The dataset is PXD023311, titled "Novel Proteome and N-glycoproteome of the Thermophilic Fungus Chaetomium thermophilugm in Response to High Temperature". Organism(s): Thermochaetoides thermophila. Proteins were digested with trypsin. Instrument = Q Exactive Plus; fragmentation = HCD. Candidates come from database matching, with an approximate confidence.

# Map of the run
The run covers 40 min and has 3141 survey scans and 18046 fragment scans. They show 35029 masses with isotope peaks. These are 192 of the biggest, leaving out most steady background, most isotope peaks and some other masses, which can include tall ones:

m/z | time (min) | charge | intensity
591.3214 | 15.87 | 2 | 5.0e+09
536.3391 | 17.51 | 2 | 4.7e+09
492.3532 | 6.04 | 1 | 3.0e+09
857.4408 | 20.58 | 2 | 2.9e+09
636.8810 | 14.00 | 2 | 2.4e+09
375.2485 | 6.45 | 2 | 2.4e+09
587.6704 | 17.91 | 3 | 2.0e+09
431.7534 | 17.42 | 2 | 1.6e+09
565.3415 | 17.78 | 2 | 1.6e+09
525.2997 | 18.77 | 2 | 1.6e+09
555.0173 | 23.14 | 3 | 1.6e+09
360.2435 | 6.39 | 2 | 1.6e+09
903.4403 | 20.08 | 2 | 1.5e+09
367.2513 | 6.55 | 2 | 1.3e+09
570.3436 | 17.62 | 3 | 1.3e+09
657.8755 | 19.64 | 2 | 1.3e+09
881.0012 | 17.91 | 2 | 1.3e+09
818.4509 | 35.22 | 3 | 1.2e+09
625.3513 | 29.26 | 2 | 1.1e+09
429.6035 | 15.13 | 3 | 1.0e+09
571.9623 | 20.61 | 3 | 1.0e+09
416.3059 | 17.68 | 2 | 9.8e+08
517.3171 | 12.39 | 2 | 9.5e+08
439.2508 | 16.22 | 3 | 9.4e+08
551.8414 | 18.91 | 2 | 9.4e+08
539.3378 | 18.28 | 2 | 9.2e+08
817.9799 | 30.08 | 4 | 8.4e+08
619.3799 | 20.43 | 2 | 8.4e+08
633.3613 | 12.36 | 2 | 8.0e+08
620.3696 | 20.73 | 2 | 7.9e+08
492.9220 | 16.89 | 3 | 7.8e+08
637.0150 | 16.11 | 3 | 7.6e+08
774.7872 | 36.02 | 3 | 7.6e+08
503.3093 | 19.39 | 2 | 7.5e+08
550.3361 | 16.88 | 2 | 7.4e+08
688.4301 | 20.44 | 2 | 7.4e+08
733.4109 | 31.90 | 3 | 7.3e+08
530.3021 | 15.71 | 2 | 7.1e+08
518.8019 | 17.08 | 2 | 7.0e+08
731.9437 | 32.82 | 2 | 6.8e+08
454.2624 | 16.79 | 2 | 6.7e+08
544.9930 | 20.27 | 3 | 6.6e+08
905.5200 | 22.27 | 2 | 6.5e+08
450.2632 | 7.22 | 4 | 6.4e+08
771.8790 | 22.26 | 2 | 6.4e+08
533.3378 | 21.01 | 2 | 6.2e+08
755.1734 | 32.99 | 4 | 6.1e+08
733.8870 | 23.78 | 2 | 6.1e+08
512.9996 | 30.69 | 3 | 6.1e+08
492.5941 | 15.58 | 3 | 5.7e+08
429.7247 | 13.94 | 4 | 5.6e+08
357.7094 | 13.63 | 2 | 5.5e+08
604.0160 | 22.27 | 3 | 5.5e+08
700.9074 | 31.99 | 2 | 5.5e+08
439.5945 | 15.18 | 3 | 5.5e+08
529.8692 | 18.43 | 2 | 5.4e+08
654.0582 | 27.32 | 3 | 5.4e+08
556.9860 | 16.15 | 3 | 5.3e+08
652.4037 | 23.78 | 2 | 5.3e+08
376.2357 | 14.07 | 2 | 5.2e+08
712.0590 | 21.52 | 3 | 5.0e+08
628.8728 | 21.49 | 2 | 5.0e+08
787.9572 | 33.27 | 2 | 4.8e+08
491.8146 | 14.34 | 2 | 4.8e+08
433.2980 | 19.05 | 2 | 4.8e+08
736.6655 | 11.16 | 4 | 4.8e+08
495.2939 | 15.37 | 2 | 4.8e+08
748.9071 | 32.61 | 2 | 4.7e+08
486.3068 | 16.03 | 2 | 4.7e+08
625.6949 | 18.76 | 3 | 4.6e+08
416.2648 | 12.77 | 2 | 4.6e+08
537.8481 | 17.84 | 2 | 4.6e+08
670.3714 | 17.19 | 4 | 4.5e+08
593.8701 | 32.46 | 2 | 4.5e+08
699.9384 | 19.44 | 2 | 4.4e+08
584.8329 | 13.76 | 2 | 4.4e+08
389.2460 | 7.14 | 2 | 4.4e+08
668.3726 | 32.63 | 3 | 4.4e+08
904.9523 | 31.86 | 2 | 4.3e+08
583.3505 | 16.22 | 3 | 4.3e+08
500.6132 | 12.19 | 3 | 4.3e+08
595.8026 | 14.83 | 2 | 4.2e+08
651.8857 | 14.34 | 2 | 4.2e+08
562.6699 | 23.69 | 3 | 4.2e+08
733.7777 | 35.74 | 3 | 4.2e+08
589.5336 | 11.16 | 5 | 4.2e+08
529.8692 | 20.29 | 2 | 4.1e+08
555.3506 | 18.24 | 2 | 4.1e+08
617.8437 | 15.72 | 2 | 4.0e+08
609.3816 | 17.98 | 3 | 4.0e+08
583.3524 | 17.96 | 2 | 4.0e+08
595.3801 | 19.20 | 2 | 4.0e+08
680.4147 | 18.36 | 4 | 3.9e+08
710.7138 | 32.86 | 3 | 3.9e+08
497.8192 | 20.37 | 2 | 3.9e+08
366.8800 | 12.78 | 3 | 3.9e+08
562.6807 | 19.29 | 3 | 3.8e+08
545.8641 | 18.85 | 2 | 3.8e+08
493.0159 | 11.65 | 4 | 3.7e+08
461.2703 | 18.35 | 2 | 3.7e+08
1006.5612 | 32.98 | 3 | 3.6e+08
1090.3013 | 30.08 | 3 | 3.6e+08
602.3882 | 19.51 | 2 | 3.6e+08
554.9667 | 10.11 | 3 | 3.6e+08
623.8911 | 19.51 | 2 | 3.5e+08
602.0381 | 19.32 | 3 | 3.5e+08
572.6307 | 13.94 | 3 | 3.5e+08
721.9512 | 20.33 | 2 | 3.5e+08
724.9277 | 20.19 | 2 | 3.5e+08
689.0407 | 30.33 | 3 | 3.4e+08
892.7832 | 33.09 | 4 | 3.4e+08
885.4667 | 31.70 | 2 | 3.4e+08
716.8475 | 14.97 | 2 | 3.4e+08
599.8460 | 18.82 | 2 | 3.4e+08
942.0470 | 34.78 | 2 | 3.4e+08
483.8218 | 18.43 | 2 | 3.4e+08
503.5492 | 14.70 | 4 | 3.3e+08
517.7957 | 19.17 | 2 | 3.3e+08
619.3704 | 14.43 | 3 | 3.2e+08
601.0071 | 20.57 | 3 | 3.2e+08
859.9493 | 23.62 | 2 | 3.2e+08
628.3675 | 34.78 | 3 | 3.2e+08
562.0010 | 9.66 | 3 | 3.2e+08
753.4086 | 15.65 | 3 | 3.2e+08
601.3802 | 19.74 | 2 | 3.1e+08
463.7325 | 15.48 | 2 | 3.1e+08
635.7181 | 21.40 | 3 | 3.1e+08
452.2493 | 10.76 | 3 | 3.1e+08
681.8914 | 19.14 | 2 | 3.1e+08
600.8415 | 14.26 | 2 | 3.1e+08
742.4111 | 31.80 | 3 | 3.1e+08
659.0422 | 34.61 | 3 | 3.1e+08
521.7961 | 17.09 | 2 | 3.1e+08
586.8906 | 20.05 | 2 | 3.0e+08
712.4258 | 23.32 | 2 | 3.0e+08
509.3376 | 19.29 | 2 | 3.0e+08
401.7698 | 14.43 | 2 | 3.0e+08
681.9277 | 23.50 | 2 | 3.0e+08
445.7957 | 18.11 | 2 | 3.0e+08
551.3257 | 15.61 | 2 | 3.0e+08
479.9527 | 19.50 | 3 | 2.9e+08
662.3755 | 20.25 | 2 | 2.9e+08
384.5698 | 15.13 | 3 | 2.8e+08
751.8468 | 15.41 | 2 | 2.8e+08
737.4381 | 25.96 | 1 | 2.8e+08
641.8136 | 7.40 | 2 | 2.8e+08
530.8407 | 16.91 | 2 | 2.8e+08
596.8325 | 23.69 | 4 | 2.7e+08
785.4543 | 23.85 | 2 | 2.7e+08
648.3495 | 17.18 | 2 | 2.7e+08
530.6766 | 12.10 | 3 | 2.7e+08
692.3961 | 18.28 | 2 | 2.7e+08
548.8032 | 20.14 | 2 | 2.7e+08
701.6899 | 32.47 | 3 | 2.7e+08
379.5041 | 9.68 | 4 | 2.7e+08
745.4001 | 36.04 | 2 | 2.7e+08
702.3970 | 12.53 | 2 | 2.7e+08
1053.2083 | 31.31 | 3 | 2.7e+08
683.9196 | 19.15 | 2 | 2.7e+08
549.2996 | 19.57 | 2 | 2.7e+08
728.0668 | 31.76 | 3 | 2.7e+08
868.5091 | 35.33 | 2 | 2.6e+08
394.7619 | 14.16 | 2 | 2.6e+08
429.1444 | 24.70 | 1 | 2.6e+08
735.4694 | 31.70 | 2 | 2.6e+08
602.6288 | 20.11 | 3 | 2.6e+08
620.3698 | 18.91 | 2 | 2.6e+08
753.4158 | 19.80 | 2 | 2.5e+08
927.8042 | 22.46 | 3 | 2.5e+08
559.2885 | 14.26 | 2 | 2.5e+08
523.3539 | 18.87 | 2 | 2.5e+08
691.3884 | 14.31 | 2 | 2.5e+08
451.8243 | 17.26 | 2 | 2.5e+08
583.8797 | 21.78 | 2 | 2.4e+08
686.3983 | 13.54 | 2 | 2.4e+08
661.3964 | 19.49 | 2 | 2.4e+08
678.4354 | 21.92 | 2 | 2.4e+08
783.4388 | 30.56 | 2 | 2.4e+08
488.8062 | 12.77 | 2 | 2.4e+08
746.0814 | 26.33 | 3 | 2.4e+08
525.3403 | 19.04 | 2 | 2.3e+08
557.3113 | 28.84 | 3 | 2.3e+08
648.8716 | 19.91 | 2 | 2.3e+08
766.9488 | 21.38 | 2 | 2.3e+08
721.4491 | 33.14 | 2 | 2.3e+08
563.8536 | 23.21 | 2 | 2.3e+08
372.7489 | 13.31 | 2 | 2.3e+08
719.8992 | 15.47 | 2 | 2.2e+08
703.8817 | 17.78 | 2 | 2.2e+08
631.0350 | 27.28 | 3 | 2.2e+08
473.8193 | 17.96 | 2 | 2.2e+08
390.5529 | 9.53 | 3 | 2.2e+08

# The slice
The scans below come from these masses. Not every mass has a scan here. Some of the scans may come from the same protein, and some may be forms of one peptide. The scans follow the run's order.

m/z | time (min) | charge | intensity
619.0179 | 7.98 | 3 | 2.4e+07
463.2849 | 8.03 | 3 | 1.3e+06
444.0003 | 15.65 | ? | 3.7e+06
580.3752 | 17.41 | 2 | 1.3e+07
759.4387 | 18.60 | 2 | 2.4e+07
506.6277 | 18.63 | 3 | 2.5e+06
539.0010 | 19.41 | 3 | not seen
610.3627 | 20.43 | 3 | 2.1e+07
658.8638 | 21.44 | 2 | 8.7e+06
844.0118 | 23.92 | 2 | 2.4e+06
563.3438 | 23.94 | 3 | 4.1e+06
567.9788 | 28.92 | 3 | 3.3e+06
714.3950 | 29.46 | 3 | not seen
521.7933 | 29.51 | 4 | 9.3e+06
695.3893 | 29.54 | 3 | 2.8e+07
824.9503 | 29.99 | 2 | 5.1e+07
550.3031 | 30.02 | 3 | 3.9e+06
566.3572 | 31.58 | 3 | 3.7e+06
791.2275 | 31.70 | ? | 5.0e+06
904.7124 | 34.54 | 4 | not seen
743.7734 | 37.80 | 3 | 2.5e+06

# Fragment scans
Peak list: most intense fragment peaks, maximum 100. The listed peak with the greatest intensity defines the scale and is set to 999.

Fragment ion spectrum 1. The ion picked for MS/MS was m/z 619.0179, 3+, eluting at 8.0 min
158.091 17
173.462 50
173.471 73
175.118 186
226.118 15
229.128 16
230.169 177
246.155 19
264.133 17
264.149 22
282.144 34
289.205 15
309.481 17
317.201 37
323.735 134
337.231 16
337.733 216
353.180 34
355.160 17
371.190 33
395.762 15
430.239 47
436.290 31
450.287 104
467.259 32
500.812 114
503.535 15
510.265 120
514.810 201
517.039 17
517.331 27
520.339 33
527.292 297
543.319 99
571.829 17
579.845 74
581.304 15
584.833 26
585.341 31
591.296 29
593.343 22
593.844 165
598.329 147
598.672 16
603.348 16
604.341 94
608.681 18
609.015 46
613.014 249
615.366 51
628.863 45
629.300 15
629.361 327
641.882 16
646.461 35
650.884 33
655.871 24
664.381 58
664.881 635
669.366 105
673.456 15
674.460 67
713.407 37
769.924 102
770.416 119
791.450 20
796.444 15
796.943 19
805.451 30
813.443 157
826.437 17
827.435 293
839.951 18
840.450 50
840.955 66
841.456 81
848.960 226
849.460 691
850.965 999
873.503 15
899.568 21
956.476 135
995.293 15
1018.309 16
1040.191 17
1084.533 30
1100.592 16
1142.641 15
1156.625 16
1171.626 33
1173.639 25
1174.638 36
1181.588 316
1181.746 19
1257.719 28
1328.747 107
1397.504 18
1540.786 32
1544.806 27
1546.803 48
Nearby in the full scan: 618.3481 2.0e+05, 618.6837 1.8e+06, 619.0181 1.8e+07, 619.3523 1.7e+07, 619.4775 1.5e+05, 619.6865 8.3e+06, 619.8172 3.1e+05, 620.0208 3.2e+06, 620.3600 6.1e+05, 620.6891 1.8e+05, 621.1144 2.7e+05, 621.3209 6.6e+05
Sequence: (tmt)-SK(tmt)PQEGTAAPPSAR
Probability: 0.99
Assignments:
y1-NH3: 158.091
y1: 175.118
internal PQ: 226.118
y2-NH3: 229.128
tag ion: 230.169
y2: 246.155
internal PPS-H2O: 264.133
y5^2: 264.149
internal PPS: 282.144
a1: 289.205
b1: 317.201
b2^2: 337.733
internal APPS: 353.180
internal PQE: 355.160
y4: 430.239
b4^2: 450.287
y5-NH3: 510.265
b5^2: 514.810
y5: 527.292
b6^2: 543.319
y6-NH3: 581.304
b7-H2O^2: 584.833
y12^2: 591.296
b7^2: 593.844
y6: 598.329
prec-H2O^3: 613.014
b8^2: 629.361
a2: 646.461
b9-H2O^2: 655.871
b9^2: 664.881
y7: 669.366
b2: 674.460
b10^2: 713.407
y13^2: 769.924
y8: 770.416
b12-H2O^2: 796.444
b12-NH3^2: 796.943
b12^2: 805.451
y9: 827.435
b4: 899.568
y10: 956.476
y11: 1084.533
y12: 1181.588
b8: 1257.719
b9: 1328.747

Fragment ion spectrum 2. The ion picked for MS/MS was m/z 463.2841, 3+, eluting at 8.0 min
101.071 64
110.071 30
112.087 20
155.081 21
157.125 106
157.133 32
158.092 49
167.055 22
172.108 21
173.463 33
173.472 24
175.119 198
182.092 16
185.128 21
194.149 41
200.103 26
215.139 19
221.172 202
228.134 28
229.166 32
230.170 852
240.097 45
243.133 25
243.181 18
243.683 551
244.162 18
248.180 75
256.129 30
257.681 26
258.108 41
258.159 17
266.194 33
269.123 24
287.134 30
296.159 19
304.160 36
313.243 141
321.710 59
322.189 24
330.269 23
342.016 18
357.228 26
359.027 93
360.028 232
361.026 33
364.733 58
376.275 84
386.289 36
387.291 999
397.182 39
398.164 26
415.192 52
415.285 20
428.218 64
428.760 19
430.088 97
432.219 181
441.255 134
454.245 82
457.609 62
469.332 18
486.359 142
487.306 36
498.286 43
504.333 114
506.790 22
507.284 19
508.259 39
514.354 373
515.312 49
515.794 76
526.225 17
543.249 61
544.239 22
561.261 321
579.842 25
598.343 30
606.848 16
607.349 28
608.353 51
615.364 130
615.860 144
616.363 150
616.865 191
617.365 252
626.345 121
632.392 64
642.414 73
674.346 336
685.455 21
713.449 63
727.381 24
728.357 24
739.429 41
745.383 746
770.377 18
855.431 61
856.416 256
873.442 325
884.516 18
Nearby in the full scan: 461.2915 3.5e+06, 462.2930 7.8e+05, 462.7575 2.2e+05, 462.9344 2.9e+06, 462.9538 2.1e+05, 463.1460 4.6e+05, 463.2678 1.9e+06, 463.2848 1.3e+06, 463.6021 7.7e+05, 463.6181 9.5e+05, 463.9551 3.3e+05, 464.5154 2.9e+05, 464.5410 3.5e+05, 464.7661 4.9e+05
Sequence: (tmt)-REQLQQK(tmt)
Probability: 0.90
Assignments:
imm. Q: 101.071
imm. R-NH3: 112.087
tag ion: 230.170
b2^2: 258.159
b3^2: 322.189
y1: 376.275
y5-NH3^2: 428.760
prec-NH3^3: 457.609
y2-NH3: 487.306
b2-NH3: 498.286
y2: 504.333
b6^2: 506.790
b2: 515.312
y3-NH3: 615.364
b3-NH3: 626.345
y3: 632.392
b4-NH3: 739.429
b5: 884.516

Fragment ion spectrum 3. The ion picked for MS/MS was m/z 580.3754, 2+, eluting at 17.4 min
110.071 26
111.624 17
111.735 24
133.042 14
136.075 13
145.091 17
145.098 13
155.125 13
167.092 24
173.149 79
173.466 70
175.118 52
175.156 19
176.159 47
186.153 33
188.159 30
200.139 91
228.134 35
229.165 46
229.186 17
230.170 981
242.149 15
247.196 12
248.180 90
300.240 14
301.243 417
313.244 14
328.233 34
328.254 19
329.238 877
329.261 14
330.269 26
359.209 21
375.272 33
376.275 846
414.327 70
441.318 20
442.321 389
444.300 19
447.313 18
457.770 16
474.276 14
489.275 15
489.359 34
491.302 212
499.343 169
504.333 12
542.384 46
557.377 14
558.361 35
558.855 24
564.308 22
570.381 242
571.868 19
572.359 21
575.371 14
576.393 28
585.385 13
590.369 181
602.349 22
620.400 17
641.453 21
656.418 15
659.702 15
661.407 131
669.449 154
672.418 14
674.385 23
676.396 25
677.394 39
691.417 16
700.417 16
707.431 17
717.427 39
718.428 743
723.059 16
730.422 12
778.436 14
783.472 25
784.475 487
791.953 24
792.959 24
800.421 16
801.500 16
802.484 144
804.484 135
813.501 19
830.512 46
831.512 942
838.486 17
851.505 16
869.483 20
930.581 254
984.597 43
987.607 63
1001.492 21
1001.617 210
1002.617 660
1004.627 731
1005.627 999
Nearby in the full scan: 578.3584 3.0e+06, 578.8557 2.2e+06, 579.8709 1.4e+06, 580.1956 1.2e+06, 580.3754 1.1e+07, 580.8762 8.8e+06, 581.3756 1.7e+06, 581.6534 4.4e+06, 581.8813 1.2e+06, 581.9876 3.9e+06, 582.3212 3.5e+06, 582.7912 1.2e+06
Sequence: (tmt)-VIGAVDK(tmt)
Probability: 0.99
Assignments:
internal GAV: 228.134
tag ion: 230.170
internal IGA: 242.149
a1: 301.243
b1: 329.238
y1: 376.275
a2: 414.327
b2: 442.321
y2-NH3: 474.276
y2: 491.302
b3: 499.343
a4: 542.384
b4: 570.381
y3-H2O: 572.359
y3: 590.369
a5: 641.453
y4: 661.407
b5: 669.449
y5-H2O: 700.417
y5: 718.428
b6: 784.475
y6-H2O: 813.501
y6: 831.512

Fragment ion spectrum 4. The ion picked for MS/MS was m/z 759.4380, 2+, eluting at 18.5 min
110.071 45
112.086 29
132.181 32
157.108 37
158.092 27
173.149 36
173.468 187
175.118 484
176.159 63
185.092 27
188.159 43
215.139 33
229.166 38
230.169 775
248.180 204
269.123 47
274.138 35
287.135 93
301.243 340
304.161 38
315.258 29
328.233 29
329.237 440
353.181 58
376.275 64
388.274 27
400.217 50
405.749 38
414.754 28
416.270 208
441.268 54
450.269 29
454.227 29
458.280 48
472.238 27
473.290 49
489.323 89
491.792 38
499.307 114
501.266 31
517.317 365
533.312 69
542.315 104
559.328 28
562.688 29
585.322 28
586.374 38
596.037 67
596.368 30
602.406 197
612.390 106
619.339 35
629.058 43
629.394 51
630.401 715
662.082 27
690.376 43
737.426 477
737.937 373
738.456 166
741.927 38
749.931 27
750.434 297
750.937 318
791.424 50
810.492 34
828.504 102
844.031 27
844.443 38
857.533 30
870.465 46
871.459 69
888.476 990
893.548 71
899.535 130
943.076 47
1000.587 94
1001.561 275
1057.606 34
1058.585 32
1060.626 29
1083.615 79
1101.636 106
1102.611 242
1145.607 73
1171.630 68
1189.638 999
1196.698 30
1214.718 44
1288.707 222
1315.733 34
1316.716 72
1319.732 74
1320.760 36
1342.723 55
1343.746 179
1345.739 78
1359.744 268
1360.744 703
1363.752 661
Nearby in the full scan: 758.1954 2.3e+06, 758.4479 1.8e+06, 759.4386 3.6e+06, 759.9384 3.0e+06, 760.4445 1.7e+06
Sequence: (tmt)-VSTLPTATTIER
Probability: 0.99
Assignments:
imm. R-NH3: 112.086
y1-H2O: 157.108
y1-NH3: 158.092
y1: 175.118
internal TL: 215.139
tag ion: 230.169
internal TAT: 274.138
y2-NH3: 287.135
a1: 301.243
y2: 304.161
b1: 329.237
a2: 388.274
y3-NH3: 400.217
b2: 416.270
internal PTATT: 472.238
a3: 489.323
b3-H2O: 499.307
y4-NH3: 501.266
b3: 517.317
internal PTATTI: 585.322
a4: 602.406
b4-H2O: 612.390
y5: 619.339
b4: 630.401
y6: 690.376
prec-H2O^2: 750.434
prec-H2O^2+i: 750.937
y7: 791.424
b6-H2O: 810.492
b6: 828.504
y8-H2O: 870.465
y8: 888.476
b7: 899.535
b8: 1000.587
y9: 1001.561
b9-H2O: 1083.615
b9: 1101.636
y10: 1102.611
y11-H2O: 1171.630
y11: 1189.638
b10-H2O: 1196.698
b10: 1214.718

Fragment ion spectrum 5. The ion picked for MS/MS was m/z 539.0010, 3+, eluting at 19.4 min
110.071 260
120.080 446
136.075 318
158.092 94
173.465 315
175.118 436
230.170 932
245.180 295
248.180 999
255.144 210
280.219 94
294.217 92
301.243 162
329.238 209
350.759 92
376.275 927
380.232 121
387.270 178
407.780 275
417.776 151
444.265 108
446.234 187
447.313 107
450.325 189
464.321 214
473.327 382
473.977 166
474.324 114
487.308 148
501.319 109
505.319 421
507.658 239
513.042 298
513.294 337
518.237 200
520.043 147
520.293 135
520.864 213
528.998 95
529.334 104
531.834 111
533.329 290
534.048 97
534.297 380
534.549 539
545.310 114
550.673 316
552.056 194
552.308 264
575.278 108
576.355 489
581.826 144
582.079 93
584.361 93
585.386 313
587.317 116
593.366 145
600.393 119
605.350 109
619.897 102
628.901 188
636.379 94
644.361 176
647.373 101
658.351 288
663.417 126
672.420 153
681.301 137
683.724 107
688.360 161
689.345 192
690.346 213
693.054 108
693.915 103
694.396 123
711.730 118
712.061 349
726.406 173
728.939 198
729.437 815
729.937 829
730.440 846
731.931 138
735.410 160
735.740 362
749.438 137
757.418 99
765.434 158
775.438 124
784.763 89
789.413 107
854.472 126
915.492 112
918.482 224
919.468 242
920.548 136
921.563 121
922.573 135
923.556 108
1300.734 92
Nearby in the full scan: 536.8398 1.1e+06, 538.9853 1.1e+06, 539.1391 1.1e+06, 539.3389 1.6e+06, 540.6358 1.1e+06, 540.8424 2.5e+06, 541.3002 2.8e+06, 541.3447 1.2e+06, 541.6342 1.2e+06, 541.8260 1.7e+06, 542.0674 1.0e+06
Sequence: (tmt)-K(tmt)LNLLESSPR
Probability: 0.90
Assignments:
y1-NH3: 158.092
y1: 175.118
tag ion: 230.170
y2-NH3: 255.144
b1^2: 294.217
b2^2: 350.759
b3^2: 407.780
y4: 446.234
b4^2: 464.321
b5^2: 520.864
prec-NH3^3: 533.329
y5: 575.278
b6^2: 585.386
b7-H2O^2: 619.897
b7^2: 628.901
b8-H2O^2: 663.417
b8^2: 672.420
y6: 688.360
y8: 915.492

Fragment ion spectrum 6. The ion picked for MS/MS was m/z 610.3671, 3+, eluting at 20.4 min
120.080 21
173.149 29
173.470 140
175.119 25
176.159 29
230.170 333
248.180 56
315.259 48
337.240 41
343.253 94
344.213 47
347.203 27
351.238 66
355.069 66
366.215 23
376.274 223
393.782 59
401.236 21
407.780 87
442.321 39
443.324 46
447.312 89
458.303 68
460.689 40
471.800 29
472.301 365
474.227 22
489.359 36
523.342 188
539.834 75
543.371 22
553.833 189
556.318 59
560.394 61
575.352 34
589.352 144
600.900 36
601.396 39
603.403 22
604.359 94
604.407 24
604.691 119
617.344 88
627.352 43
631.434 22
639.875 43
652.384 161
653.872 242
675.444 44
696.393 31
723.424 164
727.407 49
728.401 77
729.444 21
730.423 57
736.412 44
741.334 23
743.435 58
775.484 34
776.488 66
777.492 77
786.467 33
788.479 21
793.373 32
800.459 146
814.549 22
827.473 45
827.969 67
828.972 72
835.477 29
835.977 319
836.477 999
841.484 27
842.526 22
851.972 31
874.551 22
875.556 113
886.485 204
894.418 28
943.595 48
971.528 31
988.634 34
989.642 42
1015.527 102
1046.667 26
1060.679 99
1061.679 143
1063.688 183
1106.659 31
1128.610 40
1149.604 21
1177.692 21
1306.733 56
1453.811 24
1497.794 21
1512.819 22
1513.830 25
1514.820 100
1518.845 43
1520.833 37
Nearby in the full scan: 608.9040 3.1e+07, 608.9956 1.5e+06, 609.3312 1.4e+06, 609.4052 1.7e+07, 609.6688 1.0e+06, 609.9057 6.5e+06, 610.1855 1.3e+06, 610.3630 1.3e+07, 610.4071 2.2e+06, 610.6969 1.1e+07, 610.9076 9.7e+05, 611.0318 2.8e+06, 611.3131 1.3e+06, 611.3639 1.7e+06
Sequence: (tmt)-NK(tmt)LEYAEFK(tmt)
Probability: 0.90
Assignments:
imm. F: 120.080
tag ion: 230.170
b1: 344.213
b2^2: 351.238
y1: 376.274
b3^2: 407.780
b4^2: 472.301
y2: 523.342
b5^2: 553.833
b6^2: 589.352
prec-H2O^3: 604.359
prec-NH3^3: 604.691
y3: 652.384
b7^2: 653.872
y4: 723.424
b8^2: 727.407
y8^2: 743.435
b3: 814.549
y5: 886.485
b4: 943.595
y6: 1015.527
b5: 1106.659
y7: 1128.610
b6: 1177.692
b7: 1306.733
b8: 1453.811
Probably co-isolated: (tmt)-LVTANLK(tmt) [z=2] - b2 442.321, y2 489.359, b3 543.371, y3 603.403, y5 775.484, y6 874.551

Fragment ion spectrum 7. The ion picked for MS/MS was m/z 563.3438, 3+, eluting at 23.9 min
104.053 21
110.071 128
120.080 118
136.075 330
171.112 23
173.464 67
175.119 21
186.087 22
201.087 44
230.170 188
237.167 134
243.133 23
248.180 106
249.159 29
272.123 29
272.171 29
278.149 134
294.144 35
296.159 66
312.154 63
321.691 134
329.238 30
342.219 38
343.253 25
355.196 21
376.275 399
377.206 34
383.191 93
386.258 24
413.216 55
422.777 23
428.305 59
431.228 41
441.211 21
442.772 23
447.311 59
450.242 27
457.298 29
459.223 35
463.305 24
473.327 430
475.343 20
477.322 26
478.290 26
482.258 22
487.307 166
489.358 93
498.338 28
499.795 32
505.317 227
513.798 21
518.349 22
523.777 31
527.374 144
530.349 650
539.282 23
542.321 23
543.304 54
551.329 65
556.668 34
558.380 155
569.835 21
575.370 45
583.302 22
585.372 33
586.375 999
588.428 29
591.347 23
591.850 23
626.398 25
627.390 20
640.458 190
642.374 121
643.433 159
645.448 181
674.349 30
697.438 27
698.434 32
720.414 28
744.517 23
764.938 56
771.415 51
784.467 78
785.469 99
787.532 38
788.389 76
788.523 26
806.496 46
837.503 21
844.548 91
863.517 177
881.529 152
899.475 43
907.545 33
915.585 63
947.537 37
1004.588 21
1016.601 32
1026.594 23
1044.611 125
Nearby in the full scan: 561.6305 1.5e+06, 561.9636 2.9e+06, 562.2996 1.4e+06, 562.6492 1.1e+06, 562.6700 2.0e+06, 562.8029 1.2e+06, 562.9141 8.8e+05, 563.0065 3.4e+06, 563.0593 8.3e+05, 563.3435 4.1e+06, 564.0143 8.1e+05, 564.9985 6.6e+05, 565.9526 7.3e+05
Sequence: (tmt)-ISGVPPTYLGPK(tmt) picked at isotope +1
Probability: 0.99
Assignments:
imm. Y: 136.075
internal LG: 171.112
tag ion: 230.170
y2^2: 237.167
internal PPT-H2O: 278.149
internal PPT: 296.159
b1: 343.253
y1: 376.275
internal YLGP: 431.228
internal PPTY: 459.223
y2: 473.327
b3: 487.307
y3: 530.349
y8-H2O^2: 542.321
y8^2: 551.329
a4: 558.380
b4: 586.375
y4: 643.433
y5: 806.496
b7-H2O: 863.517
b7: 881.529
y6: 907.545
y7: 1004.588

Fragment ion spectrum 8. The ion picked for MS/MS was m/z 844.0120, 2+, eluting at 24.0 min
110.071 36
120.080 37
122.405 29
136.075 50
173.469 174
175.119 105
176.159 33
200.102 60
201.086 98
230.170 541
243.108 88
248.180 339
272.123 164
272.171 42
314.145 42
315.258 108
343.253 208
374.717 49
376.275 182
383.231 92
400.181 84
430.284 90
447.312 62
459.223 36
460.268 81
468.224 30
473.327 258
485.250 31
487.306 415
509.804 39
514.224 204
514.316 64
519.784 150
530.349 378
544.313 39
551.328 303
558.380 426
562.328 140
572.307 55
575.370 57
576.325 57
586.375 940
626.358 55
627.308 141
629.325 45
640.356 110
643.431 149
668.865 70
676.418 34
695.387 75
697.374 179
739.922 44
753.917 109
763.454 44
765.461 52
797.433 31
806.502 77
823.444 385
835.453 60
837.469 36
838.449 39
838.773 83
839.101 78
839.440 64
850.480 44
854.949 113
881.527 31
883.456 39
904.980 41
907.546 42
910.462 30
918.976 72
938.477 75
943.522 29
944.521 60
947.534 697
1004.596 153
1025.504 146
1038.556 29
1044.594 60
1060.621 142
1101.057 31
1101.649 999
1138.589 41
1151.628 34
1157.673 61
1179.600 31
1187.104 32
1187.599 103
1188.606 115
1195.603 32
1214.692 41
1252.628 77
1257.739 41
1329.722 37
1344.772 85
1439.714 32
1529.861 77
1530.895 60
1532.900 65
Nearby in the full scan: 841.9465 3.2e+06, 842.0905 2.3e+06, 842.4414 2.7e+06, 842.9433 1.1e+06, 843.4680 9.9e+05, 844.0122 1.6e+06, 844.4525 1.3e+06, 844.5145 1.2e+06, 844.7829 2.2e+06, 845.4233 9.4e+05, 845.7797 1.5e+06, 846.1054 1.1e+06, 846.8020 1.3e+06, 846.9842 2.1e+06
Sequence: (tmt)-ISGVPPTYLGPK(tmt)
Probability: 0.99
Assignments:
imm. Y: 136.075
tag ion: 230.170
a1: 315.258
b1: 343.253
y1: 376.275
b2: 430.284
internal PPTY: 459.223
y2: 473.327
b3: 487.306
y3: 530.349
y8^2: 551.328
a4: 558.380
internal PPTYL: 572.307
b4: 586.375
internal PPTYLG: 629.325
y4: 643.431
y5: 806.502
b7: 881.527
y6: 907.546
y7: 1004.596
b8: 1044.594
y8: 1101.649
b9: 1157.673
b10: 1214.692
y10: 1257.739
y11: 1344.772

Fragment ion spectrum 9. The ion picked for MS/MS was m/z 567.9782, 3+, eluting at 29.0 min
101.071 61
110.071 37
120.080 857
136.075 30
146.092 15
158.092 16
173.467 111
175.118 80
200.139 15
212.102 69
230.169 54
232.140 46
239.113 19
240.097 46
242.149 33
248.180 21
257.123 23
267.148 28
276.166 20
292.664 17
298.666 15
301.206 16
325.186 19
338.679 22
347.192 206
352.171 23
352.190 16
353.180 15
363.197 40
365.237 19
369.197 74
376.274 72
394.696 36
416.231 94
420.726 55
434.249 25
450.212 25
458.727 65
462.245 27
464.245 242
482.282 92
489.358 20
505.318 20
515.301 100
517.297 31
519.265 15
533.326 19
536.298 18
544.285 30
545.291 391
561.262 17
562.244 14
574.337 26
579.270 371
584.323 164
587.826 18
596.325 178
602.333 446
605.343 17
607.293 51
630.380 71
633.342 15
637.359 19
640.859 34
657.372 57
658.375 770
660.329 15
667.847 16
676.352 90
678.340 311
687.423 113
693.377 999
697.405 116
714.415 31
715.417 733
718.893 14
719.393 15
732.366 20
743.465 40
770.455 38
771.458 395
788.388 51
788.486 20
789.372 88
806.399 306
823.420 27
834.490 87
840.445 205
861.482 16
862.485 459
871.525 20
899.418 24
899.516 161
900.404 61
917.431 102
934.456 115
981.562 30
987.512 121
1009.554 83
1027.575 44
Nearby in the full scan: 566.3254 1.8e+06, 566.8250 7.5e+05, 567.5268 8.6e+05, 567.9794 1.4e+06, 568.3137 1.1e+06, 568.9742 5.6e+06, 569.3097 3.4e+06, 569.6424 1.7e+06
Sequence: (tmt)-ADVSLFFPNLHGR
Probability: 0.99
Assignments:
imm. H: 110.071
imm. F: 120.080
y1-NH3: 158.092
y1: 175.118
internal PN: 212.102
tag ion: 230.169
y2: 232.140
y5^2: 298.666
b1: 301.206
internal PNL: 325.186
y6-NH3^2: 338.679
y6^2: 347.192
y3-NH3: 352.171
y3: 369.197
b2: 416.231
y7^2: 420.726
internal PNLH: 462.245
y4: 482.282
b3: 515.301
internal PNLHG: 519.265
a4: 574.337
b4-H2O: 584.323
y5: 596.325
b4: 602.333
y6-NH3: 676.352
a5: 687.423
y6: 693.377
b5-H2O: 697.405
b5: 715.417
y7-NH3: 823.420
a6: 834.490
y7: 840.445
b6: 862.485
a7: 981.562
y8: 987.512
b7: 1009.554
Probably co-isolated: (tmt)-WELLQQVDTSTR [z=3] - y2 276.166, y3 363.197, y4 464.245, b2 545.291, y5 579.270, b3 658.375, y6 678.340, b4 771.458, y7 806.399, b5 899.516, y8 934.456, b6 1027.575

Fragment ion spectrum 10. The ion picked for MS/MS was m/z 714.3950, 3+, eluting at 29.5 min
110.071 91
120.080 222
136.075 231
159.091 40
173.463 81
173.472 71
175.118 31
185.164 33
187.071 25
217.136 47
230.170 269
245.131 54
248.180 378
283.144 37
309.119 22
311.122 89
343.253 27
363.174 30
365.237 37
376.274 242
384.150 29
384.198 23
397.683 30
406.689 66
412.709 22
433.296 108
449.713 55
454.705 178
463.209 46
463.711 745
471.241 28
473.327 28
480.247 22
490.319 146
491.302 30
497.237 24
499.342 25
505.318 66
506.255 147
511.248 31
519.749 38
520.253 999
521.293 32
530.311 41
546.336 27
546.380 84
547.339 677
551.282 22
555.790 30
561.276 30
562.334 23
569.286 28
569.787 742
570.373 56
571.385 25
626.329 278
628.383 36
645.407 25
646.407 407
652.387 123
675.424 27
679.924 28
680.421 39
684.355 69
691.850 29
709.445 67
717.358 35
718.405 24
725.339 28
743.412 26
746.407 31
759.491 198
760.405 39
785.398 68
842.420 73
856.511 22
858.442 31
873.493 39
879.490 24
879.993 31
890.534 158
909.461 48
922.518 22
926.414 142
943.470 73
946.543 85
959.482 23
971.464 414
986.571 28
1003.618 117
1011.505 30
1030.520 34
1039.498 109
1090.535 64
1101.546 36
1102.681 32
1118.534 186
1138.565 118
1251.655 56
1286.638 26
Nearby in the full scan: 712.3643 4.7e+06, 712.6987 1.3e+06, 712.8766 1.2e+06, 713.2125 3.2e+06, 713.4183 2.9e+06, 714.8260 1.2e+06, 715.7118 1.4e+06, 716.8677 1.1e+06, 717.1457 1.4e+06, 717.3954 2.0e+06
Sequence: (tmt)-DH(cam)ADSNIVIMLVGNK(tmt)
Probability: 0.55
Close rivals: (tmt)-D(cam)HADSNIVIMLVGNK(tmt) (prob. 0.10); (tmt)-DHAD(cam)SNIVIMLVGNK(tmt) (prob. 0.10)
These differ only in where the modification sits.
Assignments, assuming the first:
imm. H: 110.071
internal AD: 187.071
internal IM-CO: 217.136
tag ion: 230.170
internal IM: 245.131
b4^2: 363.174
y1: 376.274
b5-H2O^2: 397.683
b5^2: 406.689
b6-H2O^2: 454.705
b6^2: 463.711
y2: 490.319
b7-H2O^2: 511.248
b7^2: 520.253
y3-NH3: 530.311
y3: 547.339
b8-NH3^2: 561.276
b8^2: 569.787
b9^2: 626.329
y4: 646.407
b10^2: 691.850
b4: 725.339
y5: 759.491
y6: 890.534
b6: 926.414
y7: 1003.618
a7: 1011.505
b7: 1039.498
y8: 1102.681
b8: 1138.565
b9: 1251.655

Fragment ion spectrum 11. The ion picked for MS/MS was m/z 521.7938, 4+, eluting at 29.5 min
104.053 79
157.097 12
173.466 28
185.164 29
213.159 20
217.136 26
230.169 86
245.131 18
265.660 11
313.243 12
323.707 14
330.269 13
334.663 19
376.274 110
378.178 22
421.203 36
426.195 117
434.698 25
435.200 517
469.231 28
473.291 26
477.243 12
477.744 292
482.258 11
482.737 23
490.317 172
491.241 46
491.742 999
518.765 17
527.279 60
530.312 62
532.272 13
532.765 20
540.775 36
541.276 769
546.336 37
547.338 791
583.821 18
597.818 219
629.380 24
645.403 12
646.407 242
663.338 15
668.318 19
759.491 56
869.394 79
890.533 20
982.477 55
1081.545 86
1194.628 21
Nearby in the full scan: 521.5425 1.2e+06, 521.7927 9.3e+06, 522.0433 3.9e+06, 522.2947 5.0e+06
Sequence: (tmt)-DHADSNIVIMLVGNK(tmt)
Probability: 0.99
Assignments:
imm. M: 104.053
internal VG: 157.097
internal IV-CO: 185.164
internal IV: 213.159
internal IM-CO: 217.136
tag ion: 230.169
internal IM: 245.131
y3-NH3^2: 265.660
y4^2: 323.707
b4^2: 334.663
y1: 376.274
b5^2: 378.178
b6-H2O^2: 426.195
b6^2: 435.200
y2-NH3: 473.291
b2: 482.258
b7-H2O^2: 482.737
y2: 490.317
b7^2: 491.742
y3-NH3: 530.312
b8-H2O^2: 532.272
b8-NH3^2: 532.765
b8^2: 541.276
y3: 547.338
b9^2: 597.818
y4-NH3: 629.380
y4: 646.407
b10^2: 663.338
b4: 668.318
y5: 759.491
b6: 869.394
y6: 890.533
b7: 982.477
b8: 1081.545
b9: 1194.628

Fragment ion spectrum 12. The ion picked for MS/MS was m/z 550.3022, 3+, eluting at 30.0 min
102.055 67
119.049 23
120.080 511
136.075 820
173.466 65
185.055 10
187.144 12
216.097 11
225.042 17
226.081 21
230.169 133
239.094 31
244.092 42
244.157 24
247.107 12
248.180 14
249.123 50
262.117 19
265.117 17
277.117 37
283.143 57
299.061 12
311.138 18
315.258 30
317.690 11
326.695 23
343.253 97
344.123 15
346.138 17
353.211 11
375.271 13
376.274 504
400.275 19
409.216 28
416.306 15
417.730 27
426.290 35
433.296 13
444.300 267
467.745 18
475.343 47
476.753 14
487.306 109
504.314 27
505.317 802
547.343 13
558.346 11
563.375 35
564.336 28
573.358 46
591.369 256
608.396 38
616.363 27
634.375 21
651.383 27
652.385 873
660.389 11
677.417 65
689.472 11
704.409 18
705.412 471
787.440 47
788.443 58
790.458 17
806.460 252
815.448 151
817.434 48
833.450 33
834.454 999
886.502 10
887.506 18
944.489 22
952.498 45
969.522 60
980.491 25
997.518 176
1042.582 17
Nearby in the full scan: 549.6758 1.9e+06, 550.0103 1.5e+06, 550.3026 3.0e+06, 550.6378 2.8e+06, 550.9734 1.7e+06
Sequence: (tmt)-LTFNEYFEK(tmt)
Probability: 0.99
Assignments:
imm. E: 102.055
imm. F: 120.080
imm. Y: 136.075
internal NE-CO: 216.097
internal NE-H2O: 226.081
tag ion: 230.169
internal NE: 244.092
y2-H2O^2: 244.157
internal TF: 249.123
internal FN: 262.117
internal FE: 277.117
internal YF-CO: 283.143
internal YF: 311.138
a1: 315.258
y3-H2O^2: 317.690
y3^2: 326.695
b1: 343.253
y1: 376.274
a2: 416.306
b2-H2O: 426.290
b2: 444.300
y2-H2O: 487.306
y2: 505.317
a3: 563.375
b3-H2O: 573.358
b3: 591.369
y3-H2O: 634.375
y3: 652.385
a4: 677.417
b4: 705.412
a5: 806.460
y4: 815.448
b5-NH3: 817.434
b5: 834.454
y5: 944.489
a6: 969.522
b6-NH3: 980.491
b6: 997.518

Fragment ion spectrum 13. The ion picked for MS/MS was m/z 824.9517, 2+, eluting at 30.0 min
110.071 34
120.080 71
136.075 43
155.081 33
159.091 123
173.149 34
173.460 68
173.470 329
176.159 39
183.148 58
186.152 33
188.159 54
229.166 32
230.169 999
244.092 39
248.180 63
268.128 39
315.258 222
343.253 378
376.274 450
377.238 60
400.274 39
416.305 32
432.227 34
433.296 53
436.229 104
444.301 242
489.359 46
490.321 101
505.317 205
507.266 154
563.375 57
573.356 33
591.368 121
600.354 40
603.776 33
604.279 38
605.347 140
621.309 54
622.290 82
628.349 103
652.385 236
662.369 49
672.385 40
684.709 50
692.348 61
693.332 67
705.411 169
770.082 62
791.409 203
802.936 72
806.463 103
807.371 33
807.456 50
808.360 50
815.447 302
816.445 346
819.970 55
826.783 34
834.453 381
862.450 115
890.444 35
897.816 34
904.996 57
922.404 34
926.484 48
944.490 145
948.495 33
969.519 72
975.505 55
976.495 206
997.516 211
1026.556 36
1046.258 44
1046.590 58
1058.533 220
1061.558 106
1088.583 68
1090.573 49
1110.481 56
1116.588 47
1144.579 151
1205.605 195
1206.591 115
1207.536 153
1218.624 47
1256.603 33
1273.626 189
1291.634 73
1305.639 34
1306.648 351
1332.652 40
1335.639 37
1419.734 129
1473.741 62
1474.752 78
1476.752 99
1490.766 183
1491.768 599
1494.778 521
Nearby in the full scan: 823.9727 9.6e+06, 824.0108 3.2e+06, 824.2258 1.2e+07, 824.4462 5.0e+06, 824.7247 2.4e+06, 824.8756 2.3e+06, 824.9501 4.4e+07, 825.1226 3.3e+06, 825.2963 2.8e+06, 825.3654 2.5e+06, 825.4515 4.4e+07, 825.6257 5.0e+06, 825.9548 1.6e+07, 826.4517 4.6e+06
The same neutral mass as scan 12, at another charge and at about the same time. Shared peaks include scan 12's b4, b5, b6, y1, y2, y3, y4 and y5.
Sequence: (tmt)-LTFNEYFEK(tmt)
Probability: 0.99
Assignments:
imm. F: 120.080
imm. Y: 136.075
tag ion: 230.169
a1: 315.258
b1: 343.253
y1: 376.274
a2: 416.305
b2: 444.301
y2: 505.317
a3: 563.375
b3-H2O: 573.356
b3: 591.368
y3: 652.385
b4: 705.411
a5: 806.463
y4: 815.447
b5: 834.453
y5-H2O: 926.484
y5: 944.490
a6: 969.519
b6: 997.516
y6: 1058.533
a7: 1116.588
b7: 1144.579
y7: 1205.605
b8-NH3: 1256.603
b8: 1273.626
y8: 1306.648

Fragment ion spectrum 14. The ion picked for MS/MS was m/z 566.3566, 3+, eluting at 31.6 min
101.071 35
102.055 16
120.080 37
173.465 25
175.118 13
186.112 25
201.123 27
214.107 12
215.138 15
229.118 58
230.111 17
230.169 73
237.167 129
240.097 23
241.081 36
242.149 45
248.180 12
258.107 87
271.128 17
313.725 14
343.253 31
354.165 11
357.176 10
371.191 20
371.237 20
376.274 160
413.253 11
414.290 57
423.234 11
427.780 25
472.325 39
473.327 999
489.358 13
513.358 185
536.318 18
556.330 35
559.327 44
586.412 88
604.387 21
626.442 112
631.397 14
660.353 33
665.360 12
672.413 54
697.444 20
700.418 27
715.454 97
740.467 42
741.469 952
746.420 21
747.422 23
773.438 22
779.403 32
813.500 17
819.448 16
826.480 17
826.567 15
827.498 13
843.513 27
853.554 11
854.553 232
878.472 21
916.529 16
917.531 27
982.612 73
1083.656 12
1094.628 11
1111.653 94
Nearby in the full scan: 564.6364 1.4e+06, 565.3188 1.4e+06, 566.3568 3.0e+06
Sequence: (tmt)-IAVLDIQELPK(tmt)
Probability: 0.99
Assignments:
imm. Q: 101.071
imm. E: 102.055
internal LD-CO: 201.123
internal LD: 229.118
internal QE-CO: 230.111
tag ion: 230.169
y2^2: 237.167
internal QE-H2O: 240.097
internal IQ: 242.149
internal QE: 258.107
b1: 343.253
internal DIQ: 357.176
internal IQE: 371.191
y1: 376.274
y5-H2O^2: 413.253
b2: 414.290
y2: 473.327
b3: 513.358
y7^2: 536.318
y3: 586.412
b4: 626.442
y4-H2O: 697.444
y4: 715.454
b5: 741.469
y5-NH3: 826.480
y5: 843.513
b6: 854.553
b7: 982.612
a8: 1083.656
b8-NH3: 1094.628
b8: 1111.653

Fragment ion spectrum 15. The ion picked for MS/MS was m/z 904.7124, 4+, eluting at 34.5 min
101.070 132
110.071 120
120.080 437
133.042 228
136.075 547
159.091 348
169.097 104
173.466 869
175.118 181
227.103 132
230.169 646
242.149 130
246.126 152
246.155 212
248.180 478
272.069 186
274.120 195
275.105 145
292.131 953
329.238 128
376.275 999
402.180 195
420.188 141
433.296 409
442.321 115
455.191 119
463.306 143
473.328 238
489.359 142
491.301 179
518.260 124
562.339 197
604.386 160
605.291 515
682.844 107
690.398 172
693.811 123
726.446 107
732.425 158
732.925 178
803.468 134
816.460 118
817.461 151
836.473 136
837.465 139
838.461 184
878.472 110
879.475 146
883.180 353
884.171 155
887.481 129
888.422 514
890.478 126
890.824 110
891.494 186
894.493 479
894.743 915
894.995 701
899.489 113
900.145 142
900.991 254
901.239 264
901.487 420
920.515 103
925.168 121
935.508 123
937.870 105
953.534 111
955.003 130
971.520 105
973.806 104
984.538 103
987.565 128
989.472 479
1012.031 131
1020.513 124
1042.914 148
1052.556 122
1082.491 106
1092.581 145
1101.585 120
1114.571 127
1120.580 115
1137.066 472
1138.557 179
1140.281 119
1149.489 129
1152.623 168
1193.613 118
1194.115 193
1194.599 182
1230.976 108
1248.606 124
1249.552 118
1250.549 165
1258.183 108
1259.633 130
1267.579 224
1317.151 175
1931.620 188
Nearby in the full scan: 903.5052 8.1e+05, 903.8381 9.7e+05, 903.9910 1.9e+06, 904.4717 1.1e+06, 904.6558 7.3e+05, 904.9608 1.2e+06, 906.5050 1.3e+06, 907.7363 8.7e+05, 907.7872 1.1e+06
Sequence: (tmt)-DFPLATLPETRPETSC(cam)LDIMNFFQEGK(tmt) picked at isotope +1
Probability: 0.90
Assignments:
imm. Q: 101.070
imm. F: 120.080
imm. C(cam): 133.042
tag ion: 230.169
y1: 376.275
y2: 433.296
y3: 562.339
y4: 690.398
y5: 837.465
y5+i: 838.461
b14-H2O^2: 890.478
b14^2: 899.489
y6: 984.538
b7: 987.565
b18^2: 1137.066
b19^2: 1193.613
b19^2+i: 1194.115

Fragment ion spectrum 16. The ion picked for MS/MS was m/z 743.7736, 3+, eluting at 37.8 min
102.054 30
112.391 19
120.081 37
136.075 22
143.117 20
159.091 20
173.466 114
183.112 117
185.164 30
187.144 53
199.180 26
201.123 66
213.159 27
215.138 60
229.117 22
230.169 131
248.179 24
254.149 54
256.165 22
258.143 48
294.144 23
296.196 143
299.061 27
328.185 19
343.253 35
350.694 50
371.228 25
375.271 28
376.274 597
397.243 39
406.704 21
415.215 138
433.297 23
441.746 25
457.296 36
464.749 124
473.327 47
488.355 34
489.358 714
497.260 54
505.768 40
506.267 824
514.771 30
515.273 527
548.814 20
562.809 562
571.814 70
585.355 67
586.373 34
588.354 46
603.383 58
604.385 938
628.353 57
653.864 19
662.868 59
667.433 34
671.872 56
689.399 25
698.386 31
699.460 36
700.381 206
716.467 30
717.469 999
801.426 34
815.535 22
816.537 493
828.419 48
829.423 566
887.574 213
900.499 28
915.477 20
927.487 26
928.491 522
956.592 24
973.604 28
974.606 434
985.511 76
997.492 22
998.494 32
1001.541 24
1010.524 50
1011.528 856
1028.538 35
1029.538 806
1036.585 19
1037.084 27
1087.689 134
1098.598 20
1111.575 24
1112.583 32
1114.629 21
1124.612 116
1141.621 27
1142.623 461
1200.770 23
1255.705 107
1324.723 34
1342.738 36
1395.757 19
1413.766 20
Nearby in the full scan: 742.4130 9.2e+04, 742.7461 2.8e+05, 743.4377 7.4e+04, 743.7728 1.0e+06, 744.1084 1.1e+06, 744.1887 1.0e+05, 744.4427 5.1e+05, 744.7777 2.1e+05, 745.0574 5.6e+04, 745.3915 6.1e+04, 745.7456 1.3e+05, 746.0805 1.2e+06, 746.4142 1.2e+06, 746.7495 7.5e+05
Sequence: (tmt)-LNQDEVTIISAVLDLK(tmt)
Probability: 0.99
Assignments:
imm. E: 102.054
internal VT-H2O: 183.112
internal VL-CO: 185.164
internal TI-CO: 187.144
internal VT: 201.123
internal VL: 213.159
internal TI: 215.138
internal EV: 229.117
tag ion: 230.169
internal SAV: 258.143
internal VLD: 328.185
b1: 343.253
internal ISAV: 371.228
y1: 376.274
b2: 457.296
y2: 489.358
b3: 585.355
y3-H2O: 586.373
y3: 604.385
y4-H2O: 699.460
b4: 700.381
y4: 717.469
a5: 801.426
y5: 816.537
b5: 829.423
y6: 887.574
a6: 900.499
b6: 928.491
y7-H2O: 956.592
y7: 974.606
a7: 1001.541
b7-H2O: 1011.528
b7: 1029.538
y8: 1087.689
a8: 1114.629
b8-H2O: 1124.612
b8: 1142.623
y9: 1200.770
b9: 1255.705
b10-H2O: 1324.723
b10: 1342.738
b11-H2O: 1395.757
b11: 1413.766

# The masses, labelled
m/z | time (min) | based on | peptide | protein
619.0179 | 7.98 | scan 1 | (tmt)-SK(tmt)PQEGTAAPPSAR | LsmAD domain-containing protein (G0S224)
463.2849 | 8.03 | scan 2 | (tmt)-REQLQQK(tmt) | tRNA (adenine(58)-N(1))-methyltransferase catalytic subunit TRM61 (G0SG44)
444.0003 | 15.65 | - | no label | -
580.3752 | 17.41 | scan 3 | (tmt)-VIGAVDK(tmt) | tRNA (adenine(58)-N(1))-methyltransferase catalytic subunit TRM61 (G0SG44)
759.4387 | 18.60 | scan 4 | (tmt)-VSTLPTATTIER | LsmAD domain-containing protein (G0S224)
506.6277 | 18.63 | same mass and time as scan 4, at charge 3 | (tmt)-VSTLPTATTIER | LsmAD domain-containing protein (G0S224)
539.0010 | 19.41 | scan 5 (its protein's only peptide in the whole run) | (tmt)-K(tmt)LNLLESSPR | Peptide hydrolase (G0SCA3) (rests on one peptide)
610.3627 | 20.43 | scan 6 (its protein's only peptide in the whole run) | (tmt)-NK(tmt)LEYAEFK(tmt) | AMMECR1 domain-containing protein (G0S2G9) (rests on one peptide)
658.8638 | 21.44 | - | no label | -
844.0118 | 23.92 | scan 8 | (tmt)-ISGVPPTYLGPK(tmt) | LsmAD domain-containing protein (G0S224)
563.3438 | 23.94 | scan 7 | (tmt)-ISGVPPTYLGPK(tmt) picked at isotope +1 | LsmAD domain-containing protein (G0S224)
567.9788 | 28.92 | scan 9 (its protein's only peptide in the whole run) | (tmt)-ADVSLFFPNLHGR | Mitochondrial ATPase complex subunit ATP10 (G0S0D4) (rests on one peptide)
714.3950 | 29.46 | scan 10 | (tmt)-DH(cam)ADSNIVIMLVGNK(tmt) (uncertain) | Putative GTP-binding protein (G0RXZ2), if the peptide is right
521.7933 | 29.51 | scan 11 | (tmt)-DHADSNIVIMLVGNK(tmt) | Putative GTP-binding protein (G0RXZ2)
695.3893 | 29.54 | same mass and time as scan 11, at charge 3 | (tmt)-DHADSNIVIMLVGNK(tmt) | Putative GTP-binding protein (G0RXZ2)
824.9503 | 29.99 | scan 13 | (tmt)-LTFNEYFEK(tmt) | LsmAD domain-containing protein (G0S224)
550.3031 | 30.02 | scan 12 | (tmt)-LTFNEYFEK(tmt) | LsmAD domain-containing protein (G0S224)
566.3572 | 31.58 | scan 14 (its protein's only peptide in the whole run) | (tmt)-IAVLDIQELPK(tmt) | Short-chain dehydrogenase/reductase 3 (G0S4D5) (rests on one peptide)
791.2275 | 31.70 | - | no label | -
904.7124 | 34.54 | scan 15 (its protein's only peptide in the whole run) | (tmt)-DFPLATLPETRPETSC(cam)LDIMNFFQEGK(tmt) picked at isotope +1 | Uncharacterized protein (G0SAR2) (rests on one peptide)
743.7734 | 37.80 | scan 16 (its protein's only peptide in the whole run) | (tmt)-LNQDEVTIISAVLDLK(tmt) | Uncharacterized protein (G0SAR2) (rests on one peptide)

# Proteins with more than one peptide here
- Scans 1, 4, 7, 8, 12 and 13: 4 peptides of LsmAD domain-containing protein (CTHT_0015730, G0S224, Chaetomium thermophilum). These scans cover residues 40-53, 482-493, 718-729 and 842-850 of its 1092 residues.
- Scans 2 and 3: 2 peptides of tRNA (adenine(58)-N(1))-methyltransferase catalytic subunit TRM61 (CTHT_0064980, G0SG44, Chaetomium thermophilum). These scans cover residues 487-493 and 501-507 of its 535 residues.
- Scans 15 and 16: 2 peptides of Uncharacterized protein (CTHT_0043190, G0SAR2, Chaetomium thermophilum). These scans cover residues 239-254 and 326-352 of its 816 residues.